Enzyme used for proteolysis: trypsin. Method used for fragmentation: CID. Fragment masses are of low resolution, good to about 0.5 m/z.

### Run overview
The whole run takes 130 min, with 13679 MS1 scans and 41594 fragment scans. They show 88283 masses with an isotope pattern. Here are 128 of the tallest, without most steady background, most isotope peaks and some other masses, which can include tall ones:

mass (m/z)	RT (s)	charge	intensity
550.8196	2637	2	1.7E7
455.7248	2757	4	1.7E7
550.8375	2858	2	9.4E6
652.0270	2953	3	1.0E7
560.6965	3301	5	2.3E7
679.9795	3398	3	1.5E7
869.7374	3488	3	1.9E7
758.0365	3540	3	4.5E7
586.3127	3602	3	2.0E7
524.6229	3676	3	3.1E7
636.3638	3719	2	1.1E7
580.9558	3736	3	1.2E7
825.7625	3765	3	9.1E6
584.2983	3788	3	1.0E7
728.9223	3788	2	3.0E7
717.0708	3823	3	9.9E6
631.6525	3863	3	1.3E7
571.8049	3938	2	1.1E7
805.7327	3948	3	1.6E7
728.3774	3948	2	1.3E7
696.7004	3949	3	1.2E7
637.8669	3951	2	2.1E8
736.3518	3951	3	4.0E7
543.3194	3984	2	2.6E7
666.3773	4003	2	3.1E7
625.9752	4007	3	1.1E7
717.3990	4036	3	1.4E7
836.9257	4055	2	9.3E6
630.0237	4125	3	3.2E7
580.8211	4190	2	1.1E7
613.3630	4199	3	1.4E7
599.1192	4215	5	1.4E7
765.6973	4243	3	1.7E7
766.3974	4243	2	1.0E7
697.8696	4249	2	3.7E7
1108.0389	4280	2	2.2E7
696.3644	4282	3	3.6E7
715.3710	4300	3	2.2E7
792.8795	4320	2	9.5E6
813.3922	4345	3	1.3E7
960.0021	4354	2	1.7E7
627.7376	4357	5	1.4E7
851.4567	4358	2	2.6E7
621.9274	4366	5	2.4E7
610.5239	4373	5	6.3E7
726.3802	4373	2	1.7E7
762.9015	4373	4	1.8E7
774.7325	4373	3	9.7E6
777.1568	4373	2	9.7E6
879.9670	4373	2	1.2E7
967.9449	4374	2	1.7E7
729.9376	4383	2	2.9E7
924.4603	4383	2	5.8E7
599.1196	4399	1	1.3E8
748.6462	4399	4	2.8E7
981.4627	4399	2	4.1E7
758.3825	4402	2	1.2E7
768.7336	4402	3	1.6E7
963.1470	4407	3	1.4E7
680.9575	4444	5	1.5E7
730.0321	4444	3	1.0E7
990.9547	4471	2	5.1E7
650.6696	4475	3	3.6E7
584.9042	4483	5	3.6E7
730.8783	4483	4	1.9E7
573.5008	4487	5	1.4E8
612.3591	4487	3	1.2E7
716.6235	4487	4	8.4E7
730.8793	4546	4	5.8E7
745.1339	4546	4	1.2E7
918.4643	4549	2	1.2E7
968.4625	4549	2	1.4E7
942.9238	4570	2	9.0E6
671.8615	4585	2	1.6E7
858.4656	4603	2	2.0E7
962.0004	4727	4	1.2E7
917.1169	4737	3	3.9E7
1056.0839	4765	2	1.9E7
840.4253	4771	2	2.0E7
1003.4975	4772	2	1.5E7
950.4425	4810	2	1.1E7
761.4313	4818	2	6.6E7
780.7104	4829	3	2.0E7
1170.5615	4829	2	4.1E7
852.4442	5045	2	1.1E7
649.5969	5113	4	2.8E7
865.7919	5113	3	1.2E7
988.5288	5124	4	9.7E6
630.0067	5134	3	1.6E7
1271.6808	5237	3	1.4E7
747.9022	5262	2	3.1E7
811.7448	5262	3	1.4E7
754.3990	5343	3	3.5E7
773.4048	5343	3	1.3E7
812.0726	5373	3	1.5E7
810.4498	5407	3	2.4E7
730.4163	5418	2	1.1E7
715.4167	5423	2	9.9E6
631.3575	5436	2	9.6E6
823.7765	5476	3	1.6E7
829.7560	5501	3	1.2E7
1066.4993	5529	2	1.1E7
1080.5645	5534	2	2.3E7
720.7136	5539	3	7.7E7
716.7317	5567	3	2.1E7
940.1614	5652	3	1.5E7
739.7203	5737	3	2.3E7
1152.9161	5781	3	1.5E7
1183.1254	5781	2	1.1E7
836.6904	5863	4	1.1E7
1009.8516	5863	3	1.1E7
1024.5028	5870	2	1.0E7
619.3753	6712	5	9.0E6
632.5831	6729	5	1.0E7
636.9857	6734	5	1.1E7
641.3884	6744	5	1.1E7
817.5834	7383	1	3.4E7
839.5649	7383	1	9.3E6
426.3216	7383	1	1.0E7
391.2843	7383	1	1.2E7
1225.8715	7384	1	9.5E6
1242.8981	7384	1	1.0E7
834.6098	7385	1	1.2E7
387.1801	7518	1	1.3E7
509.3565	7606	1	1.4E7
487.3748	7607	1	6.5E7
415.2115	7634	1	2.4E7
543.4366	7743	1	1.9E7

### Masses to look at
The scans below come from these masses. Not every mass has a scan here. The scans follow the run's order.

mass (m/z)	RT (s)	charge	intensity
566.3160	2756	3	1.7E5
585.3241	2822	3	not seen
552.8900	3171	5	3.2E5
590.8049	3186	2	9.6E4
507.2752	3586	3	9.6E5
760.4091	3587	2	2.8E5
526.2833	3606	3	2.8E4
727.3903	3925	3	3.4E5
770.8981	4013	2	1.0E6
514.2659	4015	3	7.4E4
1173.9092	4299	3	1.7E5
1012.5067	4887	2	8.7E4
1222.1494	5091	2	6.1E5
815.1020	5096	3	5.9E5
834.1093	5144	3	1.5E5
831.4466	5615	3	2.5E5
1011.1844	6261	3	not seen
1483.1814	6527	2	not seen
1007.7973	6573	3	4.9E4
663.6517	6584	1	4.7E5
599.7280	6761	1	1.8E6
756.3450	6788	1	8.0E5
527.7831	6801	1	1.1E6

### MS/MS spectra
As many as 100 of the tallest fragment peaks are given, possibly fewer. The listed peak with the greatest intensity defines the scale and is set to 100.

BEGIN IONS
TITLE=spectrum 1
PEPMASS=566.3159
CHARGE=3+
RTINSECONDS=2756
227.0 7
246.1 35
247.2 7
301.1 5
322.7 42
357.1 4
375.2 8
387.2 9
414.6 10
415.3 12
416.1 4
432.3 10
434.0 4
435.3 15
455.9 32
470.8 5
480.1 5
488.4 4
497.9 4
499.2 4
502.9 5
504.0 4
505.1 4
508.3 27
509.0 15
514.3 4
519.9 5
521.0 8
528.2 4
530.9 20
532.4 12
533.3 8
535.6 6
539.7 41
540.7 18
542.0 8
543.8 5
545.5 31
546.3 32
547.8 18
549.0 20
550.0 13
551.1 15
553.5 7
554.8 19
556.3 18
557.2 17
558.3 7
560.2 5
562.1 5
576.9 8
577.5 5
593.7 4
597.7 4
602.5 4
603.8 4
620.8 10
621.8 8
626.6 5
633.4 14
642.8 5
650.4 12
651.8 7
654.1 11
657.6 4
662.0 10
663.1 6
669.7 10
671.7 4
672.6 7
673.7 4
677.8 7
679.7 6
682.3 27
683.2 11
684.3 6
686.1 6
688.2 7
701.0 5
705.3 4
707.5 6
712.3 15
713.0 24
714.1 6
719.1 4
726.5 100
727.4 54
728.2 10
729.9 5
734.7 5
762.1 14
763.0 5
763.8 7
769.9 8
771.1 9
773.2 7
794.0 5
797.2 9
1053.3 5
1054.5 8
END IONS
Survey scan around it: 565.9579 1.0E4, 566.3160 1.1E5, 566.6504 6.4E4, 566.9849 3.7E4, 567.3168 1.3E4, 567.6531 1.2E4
Peptide call: SRVLPELEEIREAR, probability 0.99
Peaks accounted for: y2 (246.1), y5^2 (322.7), y6^2 (387.2), y10^3 (414.6), b4 (455.9), y8^2 or b13^3 (508.3), b11^2 (662.0), y11^2 (677.8), b6 (682.3), b6+i (683.2), b12^2 (726.5), b13^2 (762.1), y6 (773.2), b9 (1053.3)

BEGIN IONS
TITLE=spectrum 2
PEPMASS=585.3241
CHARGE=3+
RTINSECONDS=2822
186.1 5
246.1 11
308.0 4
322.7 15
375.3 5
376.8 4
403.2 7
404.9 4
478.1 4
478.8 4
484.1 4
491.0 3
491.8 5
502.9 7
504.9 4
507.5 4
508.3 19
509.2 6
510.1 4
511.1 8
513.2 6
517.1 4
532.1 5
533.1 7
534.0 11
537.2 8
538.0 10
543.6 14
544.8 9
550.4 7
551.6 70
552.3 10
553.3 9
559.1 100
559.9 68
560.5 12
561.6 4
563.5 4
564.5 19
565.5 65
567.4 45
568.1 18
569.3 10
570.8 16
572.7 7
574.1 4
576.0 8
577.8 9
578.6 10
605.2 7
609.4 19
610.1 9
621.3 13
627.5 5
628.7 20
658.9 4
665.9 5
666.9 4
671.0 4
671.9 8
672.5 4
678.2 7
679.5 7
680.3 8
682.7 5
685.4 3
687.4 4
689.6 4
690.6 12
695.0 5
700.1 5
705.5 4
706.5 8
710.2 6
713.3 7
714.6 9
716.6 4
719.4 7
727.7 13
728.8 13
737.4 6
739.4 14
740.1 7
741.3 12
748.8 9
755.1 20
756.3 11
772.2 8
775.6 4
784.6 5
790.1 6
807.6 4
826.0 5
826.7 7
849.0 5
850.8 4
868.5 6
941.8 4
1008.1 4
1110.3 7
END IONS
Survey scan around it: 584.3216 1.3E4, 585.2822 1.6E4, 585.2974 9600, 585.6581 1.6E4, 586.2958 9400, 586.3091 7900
Peptide call: [+57.0215]-SRVLPELEEIREAR, probability 0.35
Peaks accounted for: y2 (246.1), y5^2 (322.7), y3 (375.3), y8^2 (508.3), y10^2 (621.3), b11^2 (690.6), y12^2 (727.7), b6 (739.4), b12^2 (755.1)

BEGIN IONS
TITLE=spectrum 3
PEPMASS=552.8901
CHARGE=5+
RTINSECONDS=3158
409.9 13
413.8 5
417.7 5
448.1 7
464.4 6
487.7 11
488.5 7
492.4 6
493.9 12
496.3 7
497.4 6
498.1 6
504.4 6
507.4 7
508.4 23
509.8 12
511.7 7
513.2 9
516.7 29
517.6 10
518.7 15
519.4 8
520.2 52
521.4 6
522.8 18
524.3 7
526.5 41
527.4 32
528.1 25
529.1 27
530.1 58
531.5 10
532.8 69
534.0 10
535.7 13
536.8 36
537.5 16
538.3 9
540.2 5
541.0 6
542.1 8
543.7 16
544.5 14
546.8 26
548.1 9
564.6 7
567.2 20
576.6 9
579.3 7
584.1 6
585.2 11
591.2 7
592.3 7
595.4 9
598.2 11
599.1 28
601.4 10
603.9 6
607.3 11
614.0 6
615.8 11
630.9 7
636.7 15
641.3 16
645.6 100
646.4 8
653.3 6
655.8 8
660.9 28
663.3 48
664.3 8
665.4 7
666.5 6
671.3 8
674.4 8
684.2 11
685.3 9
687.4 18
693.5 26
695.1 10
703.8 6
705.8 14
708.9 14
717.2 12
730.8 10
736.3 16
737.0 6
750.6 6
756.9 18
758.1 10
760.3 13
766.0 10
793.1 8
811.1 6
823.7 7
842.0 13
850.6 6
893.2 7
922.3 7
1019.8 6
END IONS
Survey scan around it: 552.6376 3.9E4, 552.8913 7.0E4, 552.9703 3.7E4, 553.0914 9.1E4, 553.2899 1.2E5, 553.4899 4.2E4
Peptide call: DREPSVPHFKPEVQVYENIHLAR, probability 0.99
Peaks accounted for: y4 (496.3), b4 (498.1), b5-18 (567.2), b5 (585.2), b11^2 (645.6), b6 (684.2)

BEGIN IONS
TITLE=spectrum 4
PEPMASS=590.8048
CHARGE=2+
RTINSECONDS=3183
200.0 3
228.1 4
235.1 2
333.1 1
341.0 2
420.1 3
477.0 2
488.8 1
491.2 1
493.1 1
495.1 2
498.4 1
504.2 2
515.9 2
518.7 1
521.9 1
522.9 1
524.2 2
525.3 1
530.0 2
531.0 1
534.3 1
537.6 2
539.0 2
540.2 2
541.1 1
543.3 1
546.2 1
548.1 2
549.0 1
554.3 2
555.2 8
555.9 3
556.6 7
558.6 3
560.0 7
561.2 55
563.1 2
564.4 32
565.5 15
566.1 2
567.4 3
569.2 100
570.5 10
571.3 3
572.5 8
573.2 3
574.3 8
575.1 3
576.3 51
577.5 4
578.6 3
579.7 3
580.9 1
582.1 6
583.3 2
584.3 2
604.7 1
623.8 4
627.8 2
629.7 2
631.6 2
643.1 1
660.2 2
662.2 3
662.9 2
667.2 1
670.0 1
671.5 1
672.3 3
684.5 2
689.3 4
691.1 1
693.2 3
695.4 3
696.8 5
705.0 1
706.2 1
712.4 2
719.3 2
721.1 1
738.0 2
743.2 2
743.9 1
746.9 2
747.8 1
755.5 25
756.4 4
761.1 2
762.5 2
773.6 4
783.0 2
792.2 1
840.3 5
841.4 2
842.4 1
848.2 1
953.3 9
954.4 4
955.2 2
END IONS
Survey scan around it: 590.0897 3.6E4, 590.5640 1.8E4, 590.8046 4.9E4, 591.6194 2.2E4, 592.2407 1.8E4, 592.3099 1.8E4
Peptide call: unknown

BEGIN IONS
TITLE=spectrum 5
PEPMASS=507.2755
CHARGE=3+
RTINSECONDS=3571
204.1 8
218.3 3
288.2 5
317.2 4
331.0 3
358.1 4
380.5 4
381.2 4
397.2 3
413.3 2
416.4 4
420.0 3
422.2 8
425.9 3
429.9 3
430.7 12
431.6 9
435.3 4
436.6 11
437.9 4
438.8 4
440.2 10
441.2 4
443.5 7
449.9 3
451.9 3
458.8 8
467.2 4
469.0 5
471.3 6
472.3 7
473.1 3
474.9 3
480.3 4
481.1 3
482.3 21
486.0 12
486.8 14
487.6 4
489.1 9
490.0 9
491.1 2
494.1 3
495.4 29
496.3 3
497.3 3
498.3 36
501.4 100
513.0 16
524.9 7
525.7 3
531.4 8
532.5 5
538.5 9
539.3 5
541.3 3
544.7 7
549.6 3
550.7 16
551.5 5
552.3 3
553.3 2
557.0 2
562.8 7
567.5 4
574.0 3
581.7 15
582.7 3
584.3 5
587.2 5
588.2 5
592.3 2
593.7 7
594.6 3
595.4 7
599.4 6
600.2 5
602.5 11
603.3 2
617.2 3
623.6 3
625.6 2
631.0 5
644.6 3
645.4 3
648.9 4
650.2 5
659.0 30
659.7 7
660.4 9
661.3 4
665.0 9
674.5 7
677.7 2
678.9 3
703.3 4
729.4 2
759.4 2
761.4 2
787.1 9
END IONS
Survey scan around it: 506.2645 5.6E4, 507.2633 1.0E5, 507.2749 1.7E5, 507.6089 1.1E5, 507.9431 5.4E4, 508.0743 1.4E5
Peptide call: RLGIFGDTEDVLGK, probability 0.99
Peaks accounted for: y2 (204.1), y3 (317.2), y4 (416.4), b8^2 (430.7), b4 (440.2), b9^2 (495.4), precursor-18^3 (501.4), b11^2 (602.5), b12^2 (659.0), y6 (660.4), y6+i (661.3), b7 (759.4), y7 (761.4)

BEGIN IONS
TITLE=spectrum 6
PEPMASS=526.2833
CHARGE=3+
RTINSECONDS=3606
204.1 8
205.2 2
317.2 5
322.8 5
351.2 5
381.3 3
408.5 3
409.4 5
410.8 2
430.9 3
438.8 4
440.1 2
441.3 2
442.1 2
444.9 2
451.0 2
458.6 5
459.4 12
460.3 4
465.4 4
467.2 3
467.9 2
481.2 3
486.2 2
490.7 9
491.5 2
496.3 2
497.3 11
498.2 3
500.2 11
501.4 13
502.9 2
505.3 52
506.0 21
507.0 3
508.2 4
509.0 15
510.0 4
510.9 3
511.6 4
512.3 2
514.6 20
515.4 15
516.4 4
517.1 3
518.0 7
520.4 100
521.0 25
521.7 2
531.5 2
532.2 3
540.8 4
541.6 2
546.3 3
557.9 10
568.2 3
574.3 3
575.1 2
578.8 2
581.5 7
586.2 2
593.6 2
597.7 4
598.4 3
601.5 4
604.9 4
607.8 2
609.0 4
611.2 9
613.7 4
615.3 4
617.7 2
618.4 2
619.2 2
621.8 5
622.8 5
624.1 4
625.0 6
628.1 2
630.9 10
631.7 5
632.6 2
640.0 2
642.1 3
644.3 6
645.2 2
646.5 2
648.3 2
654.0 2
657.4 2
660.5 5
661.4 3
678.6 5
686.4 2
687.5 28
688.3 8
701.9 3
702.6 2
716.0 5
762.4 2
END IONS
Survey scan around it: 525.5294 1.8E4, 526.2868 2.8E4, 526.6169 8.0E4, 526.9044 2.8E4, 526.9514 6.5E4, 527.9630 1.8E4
Compared with scan 5, this peptide measures about 57.02 Da heavier. Shared peaks include scan 5's y2 and y3. Shifted by that mass, divided by the ion's charge: scan 5's b4 to 497.3, b8^2 to 459.4, b11^2 to 630.9, b12^2 to 687.5.
Peptide call: [+57.0215]-RLGIFGDTEDVLGK, probability 0.65
Peaks accounted for: y2 (204.1), y3 (317.2), b8^2 (459.4), b4 (497.3), b4+i (498.2), precursor-18^3 (520.4), b11^2 (630.9), b5 (644.3), b5+i (645.2), b12^2 (687.5)

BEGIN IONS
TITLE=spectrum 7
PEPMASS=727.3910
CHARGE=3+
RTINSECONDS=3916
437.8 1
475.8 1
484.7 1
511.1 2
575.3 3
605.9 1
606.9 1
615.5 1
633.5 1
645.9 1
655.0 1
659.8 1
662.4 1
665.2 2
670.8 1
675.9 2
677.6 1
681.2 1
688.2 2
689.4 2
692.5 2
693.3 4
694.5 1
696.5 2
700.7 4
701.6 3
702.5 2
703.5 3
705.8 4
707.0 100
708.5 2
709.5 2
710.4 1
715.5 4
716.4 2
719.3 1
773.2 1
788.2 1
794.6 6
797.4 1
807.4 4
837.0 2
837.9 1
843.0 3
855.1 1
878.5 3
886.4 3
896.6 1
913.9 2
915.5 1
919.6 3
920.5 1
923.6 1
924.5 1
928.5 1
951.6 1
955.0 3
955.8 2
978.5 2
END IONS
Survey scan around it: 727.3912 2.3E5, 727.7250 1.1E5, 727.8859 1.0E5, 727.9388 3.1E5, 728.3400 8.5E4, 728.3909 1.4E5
Peptide call: IRDQLQTISSSYQTLLDAK, probability 0.90
Peaks accounted for: -

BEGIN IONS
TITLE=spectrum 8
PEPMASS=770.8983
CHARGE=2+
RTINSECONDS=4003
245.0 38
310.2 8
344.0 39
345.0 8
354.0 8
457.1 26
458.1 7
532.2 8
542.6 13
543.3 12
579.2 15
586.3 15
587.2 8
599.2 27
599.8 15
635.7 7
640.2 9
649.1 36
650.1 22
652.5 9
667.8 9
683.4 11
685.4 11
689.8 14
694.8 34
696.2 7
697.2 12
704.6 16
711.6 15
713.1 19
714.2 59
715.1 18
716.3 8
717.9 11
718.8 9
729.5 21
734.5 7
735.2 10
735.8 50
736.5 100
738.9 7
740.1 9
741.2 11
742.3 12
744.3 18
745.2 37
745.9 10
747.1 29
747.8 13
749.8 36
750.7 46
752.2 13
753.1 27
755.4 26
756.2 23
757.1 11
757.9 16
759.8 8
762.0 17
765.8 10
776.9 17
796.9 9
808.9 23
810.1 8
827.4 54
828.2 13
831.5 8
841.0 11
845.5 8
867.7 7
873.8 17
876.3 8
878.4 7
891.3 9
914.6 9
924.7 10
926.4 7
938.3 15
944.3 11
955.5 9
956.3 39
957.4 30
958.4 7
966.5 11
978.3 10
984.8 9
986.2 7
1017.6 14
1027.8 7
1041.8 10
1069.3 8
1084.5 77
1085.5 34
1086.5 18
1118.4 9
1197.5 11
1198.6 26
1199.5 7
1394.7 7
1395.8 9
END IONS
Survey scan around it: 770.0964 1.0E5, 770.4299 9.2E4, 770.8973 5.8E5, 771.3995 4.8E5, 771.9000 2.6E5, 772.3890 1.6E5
Peptide call: DEVIKELQEFYK, probability 0.99
Peaks accounted for: b2 (245.0), y2 (310.2), b3 (344.0), y3 or b4 (457.1), y8^2 or b9^2 (542.6), y4 (586.3), y10^2 (649.1), b6-17 or y5-17 (697.2), y5 (714.2), y5+i (715.1), precursor-18^2 (762.0), y6 (827.4), b8 (955.5), y7 (956.3), y7+i (957.4), y8 (1084.5), y8+i (1085.5), y9 (1197.5), b11 (1394.7)

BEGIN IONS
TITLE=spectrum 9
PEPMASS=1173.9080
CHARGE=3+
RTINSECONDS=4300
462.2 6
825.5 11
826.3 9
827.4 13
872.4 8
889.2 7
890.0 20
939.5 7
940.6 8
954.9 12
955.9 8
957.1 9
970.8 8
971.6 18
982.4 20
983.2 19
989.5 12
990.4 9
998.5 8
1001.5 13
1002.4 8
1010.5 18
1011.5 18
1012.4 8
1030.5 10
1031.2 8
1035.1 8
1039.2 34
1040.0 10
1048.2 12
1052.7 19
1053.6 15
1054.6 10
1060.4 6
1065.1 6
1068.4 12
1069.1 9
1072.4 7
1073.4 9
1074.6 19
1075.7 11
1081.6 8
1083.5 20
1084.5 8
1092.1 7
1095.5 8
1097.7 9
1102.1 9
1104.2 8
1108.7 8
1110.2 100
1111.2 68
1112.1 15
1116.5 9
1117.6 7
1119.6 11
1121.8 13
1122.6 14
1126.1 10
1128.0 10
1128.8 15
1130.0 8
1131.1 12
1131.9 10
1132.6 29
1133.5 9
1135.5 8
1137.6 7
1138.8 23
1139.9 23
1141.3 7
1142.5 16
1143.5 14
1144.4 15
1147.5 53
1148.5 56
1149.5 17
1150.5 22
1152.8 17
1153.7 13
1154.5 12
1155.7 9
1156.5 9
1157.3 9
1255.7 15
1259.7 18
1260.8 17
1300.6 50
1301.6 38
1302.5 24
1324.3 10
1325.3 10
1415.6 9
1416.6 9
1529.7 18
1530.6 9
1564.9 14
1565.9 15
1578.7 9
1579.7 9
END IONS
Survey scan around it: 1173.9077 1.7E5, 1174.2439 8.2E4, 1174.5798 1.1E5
Peptide call: RIEVEQALAHPYLEQYYDPSDEPIAEAPFK as its M+1 isotope, probability 0.60 or RIEVEQALAHPYLEQ[+0.9840]YYDPSDEPIAEAPFK, probability 0.25
Fragments explained for the leading candidate: y4 (462.2), b14^2 (825.5), y8 (872.4), b15^2 (889.2), b8 (939.5), y9 (1001.5), y9+i (1002.4), b9 (1010.5), b17^2 (1052.7), b18^2 (1110.2), y10 (1116.5), y10+i (1117.6), b10 (1147.5), b21^2 (1259.7), y12 (1300.6), y12+i (1301.6), b22^2 (1324.3), y13 (1415.6), y13+i (1416.6), b27^2 (1564.9), y14 (1578.7), y14+i (1579.7)

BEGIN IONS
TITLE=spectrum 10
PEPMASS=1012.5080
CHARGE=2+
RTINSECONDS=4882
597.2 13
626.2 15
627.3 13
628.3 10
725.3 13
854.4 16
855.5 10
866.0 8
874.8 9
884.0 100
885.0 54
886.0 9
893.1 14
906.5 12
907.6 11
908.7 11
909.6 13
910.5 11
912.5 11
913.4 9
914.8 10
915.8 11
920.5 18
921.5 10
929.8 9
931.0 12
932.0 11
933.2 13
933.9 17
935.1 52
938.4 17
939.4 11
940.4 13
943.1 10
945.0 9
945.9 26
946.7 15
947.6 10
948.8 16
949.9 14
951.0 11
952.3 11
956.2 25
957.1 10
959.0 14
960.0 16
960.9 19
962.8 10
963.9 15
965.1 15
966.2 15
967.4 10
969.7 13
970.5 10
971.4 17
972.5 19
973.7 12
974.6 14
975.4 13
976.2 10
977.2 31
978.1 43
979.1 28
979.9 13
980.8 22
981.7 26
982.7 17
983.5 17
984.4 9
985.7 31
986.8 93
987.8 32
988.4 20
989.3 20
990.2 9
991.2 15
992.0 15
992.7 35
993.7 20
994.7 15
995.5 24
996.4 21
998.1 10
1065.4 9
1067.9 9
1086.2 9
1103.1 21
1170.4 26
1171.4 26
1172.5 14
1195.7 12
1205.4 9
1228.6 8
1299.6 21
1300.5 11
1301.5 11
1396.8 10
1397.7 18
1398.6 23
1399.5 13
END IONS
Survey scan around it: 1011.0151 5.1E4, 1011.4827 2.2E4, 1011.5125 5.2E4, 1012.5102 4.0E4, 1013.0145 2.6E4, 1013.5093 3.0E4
Peptide call: unassigned

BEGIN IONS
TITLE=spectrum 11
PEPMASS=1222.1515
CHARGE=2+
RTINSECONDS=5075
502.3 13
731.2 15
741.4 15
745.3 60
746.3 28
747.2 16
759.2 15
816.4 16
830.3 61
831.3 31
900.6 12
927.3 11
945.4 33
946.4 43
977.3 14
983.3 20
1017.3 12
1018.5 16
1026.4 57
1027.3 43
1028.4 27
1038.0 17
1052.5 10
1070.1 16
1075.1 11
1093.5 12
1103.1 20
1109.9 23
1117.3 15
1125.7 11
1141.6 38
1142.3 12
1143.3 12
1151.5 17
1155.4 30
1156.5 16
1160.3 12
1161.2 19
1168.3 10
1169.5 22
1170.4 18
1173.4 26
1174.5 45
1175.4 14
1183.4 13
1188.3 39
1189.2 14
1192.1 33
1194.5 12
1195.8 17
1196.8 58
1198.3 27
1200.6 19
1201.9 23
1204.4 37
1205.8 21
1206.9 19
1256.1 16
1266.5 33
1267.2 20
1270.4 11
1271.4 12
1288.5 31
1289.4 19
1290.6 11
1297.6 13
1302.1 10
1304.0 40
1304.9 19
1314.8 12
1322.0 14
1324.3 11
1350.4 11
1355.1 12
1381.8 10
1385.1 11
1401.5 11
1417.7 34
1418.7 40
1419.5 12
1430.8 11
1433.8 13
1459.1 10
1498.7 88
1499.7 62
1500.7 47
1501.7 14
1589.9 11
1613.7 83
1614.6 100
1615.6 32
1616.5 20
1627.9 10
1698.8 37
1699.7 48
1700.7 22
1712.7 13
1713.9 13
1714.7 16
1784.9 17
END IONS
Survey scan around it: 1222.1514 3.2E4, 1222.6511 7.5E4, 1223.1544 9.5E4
Peptide call: IAAFADAAVDPIDFPLAPAYAVPK, probability 0.90
Peaks accounted for: b8 (731.2), y7 (745.3), y7+i (746.3), y8 (816.4), b9 (830.3), b9+i (831.3), b10-18 (927.3), b10 (945.4), y10 (1026.4), y10+i (1027.3), b12 (1155.4), y11 (1173.4), b13 (1270.4), y12 (1288.5), y12+i (1289.4), y13 (1401.5), y14 (1498.7), y14+i (1499.7), y15 (1613.7), y15+i (1614.6), b17 (1698.8), y16 (1712.7), y16+i (1713.9)

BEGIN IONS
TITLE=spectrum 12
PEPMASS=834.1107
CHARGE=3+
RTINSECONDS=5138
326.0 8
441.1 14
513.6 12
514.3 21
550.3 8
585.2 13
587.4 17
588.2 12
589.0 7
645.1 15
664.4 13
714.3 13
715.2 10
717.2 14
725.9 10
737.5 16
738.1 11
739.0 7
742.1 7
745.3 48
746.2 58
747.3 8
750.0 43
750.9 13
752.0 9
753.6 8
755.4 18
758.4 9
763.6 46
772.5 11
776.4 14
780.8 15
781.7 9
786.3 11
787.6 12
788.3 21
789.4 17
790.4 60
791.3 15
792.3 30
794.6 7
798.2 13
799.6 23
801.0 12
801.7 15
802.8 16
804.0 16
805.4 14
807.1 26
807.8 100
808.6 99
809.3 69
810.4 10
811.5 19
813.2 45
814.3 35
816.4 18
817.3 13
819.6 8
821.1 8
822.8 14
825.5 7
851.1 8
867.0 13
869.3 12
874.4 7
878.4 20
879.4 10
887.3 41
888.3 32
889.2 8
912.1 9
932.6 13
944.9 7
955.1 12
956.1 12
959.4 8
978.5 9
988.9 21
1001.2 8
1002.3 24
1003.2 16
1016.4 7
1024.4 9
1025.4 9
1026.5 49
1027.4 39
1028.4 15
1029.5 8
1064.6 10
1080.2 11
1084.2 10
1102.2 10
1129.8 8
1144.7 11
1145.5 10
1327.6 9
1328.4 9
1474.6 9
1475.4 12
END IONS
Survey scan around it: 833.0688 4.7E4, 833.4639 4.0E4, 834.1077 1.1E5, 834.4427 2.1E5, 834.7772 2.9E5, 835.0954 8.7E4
Peptide call: unidentified

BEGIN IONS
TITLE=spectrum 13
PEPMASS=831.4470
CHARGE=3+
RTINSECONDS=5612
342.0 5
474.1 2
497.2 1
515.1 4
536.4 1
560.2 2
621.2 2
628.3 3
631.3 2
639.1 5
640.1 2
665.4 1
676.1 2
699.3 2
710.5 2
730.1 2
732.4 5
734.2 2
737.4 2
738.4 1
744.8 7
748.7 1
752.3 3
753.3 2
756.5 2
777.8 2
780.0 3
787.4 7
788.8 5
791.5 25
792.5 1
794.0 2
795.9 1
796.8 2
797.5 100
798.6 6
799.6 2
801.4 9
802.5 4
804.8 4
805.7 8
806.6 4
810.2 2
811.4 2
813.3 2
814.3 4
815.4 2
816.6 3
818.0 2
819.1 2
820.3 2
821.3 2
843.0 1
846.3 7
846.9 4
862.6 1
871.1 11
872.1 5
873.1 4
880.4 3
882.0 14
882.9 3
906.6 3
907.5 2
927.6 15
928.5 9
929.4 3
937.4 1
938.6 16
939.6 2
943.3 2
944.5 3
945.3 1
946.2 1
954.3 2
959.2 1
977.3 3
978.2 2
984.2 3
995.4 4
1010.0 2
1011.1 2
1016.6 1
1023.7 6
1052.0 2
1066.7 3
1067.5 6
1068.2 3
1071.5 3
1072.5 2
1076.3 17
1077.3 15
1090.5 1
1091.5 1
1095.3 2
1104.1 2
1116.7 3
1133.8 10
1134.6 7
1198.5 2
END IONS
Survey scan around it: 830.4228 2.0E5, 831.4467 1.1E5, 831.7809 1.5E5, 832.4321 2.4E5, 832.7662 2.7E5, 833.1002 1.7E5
Peptide call: PEDPTVIAENELLGAAAAIEAAAKK, probability 0.99
Peaks accounted for: b3 (342.0), b6 (639.1), b6+i (640.1), b7 (752.3), y8 (801.4), y8+i (802.5), y18^2 (871.1), b18^2 (882.0), y19^2 (927.6), b19^2 (938.6), y12 (1071.5), y12+i (1072.5), y22^2 (1076.3), y23^2 (1133.8)

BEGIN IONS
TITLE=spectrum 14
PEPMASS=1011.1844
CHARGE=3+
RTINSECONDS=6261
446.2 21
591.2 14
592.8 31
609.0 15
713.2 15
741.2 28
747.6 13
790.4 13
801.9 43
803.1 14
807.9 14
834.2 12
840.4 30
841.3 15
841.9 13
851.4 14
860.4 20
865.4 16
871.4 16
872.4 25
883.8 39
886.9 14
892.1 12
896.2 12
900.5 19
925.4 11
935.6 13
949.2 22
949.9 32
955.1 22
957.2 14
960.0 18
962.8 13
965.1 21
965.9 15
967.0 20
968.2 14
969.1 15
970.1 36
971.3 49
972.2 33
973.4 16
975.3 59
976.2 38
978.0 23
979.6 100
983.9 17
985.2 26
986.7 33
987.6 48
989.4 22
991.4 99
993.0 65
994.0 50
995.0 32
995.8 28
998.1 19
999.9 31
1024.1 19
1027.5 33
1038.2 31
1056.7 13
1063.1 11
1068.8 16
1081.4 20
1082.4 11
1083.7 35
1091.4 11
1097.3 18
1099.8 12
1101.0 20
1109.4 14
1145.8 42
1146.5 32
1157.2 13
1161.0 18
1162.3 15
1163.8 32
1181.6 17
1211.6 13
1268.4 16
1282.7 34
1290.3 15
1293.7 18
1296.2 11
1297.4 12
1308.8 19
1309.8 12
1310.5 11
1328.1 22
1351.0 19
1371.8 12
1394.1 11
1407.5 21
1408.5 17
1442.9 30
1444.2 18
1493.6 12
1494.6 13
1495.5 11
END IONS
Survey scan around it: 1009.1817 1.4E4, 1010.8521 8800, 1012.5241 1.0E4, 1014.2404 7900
Peptide call: ALPGDSSLPTDVQLVTQQVIQ[+0.9840]C[+57.0215]AYDIAK, probability 0.20 or ALPGDSSLPTDVQ[+0.9840]LVTQQVIQC[+57.0215]AYDIAK, probability 0.20 or ALPGDSSLPTDVQLVTQQVIQC[+57.0215]AYDIAK as its M+1 isotope, probability 0.10
Fragments explained for the leading candidate: y4 (446.2), b15^2 (747.6), y7 (840.4), y7+i (841.3), b19^2 (975.3), y17^2 (989.4), y10 (1181.6), b24^2 (1293.7)

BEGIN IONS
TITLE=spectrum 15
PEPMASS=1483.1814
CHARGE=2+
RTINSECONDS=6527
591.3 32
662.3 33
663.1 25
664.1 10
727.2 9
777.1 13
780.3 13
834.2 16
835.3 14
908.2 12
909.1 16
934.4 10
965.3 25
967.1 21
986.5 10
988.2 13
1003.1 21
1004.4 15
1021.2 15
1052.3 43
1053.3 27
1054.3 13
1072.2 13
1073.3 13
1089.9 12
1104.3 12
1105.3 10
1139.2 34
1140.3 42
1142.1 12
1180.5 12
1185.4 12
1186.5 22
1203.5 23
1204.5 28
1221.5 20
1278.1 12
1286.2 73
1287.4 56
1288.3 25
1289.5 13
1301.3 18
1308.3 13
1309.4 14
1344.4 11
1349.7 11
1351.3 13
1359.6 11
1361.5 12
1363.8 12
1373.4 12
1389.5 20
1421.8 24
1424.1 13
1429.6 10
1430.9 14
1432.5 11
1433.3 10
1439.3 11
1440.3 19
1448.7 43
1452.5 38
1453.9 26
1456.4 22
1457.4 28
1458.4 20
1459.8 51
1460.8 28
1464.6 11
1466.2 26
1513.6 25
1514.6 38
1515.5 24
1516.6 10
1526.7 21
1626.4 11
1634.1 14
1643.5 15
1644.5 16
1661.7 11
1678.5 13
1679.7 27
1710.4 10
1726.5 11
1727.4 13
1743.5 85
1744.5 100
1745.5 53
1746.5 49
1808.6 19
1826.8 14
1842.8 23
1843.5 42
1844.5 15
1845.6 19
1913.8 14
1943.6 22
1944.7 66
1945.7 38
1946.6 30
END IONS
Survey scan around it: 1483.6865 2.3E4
Peptide call: YDQATDTILTVTEN[+0.9840]IFSSMGDAGEMVR, probability 0.40
Peaks accounted for: y5 (591.3), y6 (662.3), y7 or b7-18 (777.1), y8 (834.2), b8 (908.2), y9 (965.3), b9 (1021.2), y10 (1052.3), y10+i (1053.3), b10-18 (1104.3), y11 (1139.2), b11-18 (1203.5), b11-17 (1204.5), b11 (1221.5), y12 (1286.2), y12+i (1287.4), y14 (1514.6), y14+i (1515.5), y15 (1643.5), y15+i (1644.5), b15-18 (1661.7), b15 (1679.7), y16 (1744.5), y16+i (1745.5), b16-18 (1808.6), b16 (1826.8), y17 (1843.5), y17+i (1844.5), b17 (1913.8), y18 (1944.7), y18+i (1945.7)

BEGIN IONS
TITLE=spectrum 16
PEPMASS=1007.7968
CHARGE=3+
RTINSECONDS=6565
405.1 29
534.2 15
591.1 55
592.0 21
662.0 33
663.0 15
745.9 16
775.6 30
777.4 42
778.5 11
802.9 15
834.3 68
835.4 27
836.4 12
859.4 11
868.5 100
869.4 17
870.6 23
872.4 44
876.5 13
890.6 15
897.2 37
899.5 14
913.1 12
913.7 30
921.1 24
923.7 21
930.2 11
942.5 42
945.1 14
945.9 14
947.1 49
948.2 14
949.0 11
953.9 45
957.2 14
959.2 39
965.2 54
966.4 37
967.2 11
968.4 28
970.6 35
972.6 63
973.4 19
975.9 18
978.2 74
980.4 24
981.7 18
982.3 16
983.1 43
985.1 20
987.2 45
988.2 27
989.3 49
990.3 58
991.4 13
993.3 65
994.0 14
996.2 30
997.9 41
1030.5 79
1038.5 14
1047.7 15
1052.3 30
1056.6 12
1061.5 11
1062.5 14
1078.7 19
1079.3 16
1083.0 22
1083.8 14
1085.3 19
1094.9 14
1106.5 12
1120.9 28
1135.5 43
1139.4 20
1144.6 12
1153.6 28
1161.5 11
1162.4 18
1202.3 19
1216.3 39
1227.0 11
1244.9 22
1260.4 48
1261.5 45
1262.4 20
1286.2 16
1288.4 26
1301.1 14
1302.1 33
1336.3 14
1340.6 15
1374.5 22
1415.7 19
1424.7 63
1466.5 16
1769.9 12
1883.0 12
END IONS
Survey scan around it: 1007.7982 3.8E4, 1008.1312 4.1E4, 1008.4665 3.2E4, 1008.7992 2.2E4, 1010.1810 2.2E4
Peptide call: [+57.0215]-YDQATDTILTVTENIFSSMGDAGEMVR, probability 0.35 or YDQATD[+57.0215]TILTVTENIFSSMGDAGEMVR, probability 0.10 or YD[+57.0215]QATDTILTVTENIFSSMGDAGEMVR, probability 0.10
Fragments explained for the leading candidate: y3 (405.1), y4 (534.2), y5 (591.1), y5+i (592.0), y6 (662.0), y6+i (663.0), b13-18^2 (745.9), y7 (777.4), y7+i (778.5), b14-18^2 (802.9), y8 (834.3), y8+i (835.4), b15-18^2 (859.4), b15^2 (868.5), y16^2 (872.4), y9 or b8 (965.2), y18^2 (972.6), y10 (1052.3), y20^2 or b19-18^2 (1085.3), b19^2 (1094.9), y11 (1139.4), b10-17 (1162.4), b22^2 (1216.3), b23^2 (1244.9), b11-18 (1260.4), b11-18+i (1261.5), y12 (1286.2), b25^2 (1374.5)

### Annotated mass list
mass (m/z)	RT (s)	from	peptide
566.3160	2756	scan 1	SRVLPELEEIREAR
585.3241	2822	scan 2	[+57.0215]-SRVLPELEEIREAR (only a guess)
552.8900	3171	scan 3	DREPSVPHFKPEVQVYENIHLAR
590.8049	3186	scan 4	unknown
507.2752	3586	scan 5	RLGIFGDTEDVLGK
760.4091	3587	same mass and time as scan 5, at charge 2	RLGIFGDTEDVLGK
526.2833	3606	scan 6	[+57.0215]-RLGIFGDTEDVLGK (uncertain)
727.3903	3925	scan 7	IRDQLQTISSSYQTLLDAK
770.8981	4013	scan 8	DEVIKELQEFYK
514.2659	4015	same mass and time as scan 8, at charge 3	DEVIKELQEFYK
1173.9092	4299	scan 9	RIEVEQALAHPYLEQYYDPSDEPIAEAPFK as its M+1 isotope (modification uncertain)
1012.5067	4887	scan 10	unknown
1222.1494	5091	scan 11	IAAFADAAVDPIDFPLAPAYAVPK
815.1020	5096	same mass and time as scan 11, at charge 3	IAAFADAAVDPIDFPLAPAYAVPK
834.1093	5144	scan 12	unknown
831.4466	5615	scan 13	PEDPTVIAENELLGAAAAIEAAAKK
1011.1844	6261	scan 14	ALPGDSSLPTDVQLVTQQVIQ[+0.9840]C[+57.0215]AYDIAK (only a guess)
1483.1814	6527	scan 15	YDQATDTILTVTEN[+0.9840]IFSSMGDAGEMVR (only a guess)
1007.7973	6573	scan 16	[+57.0215]-YDQATDTILTVTENIFSSMGDAGEMVR (only a guess)
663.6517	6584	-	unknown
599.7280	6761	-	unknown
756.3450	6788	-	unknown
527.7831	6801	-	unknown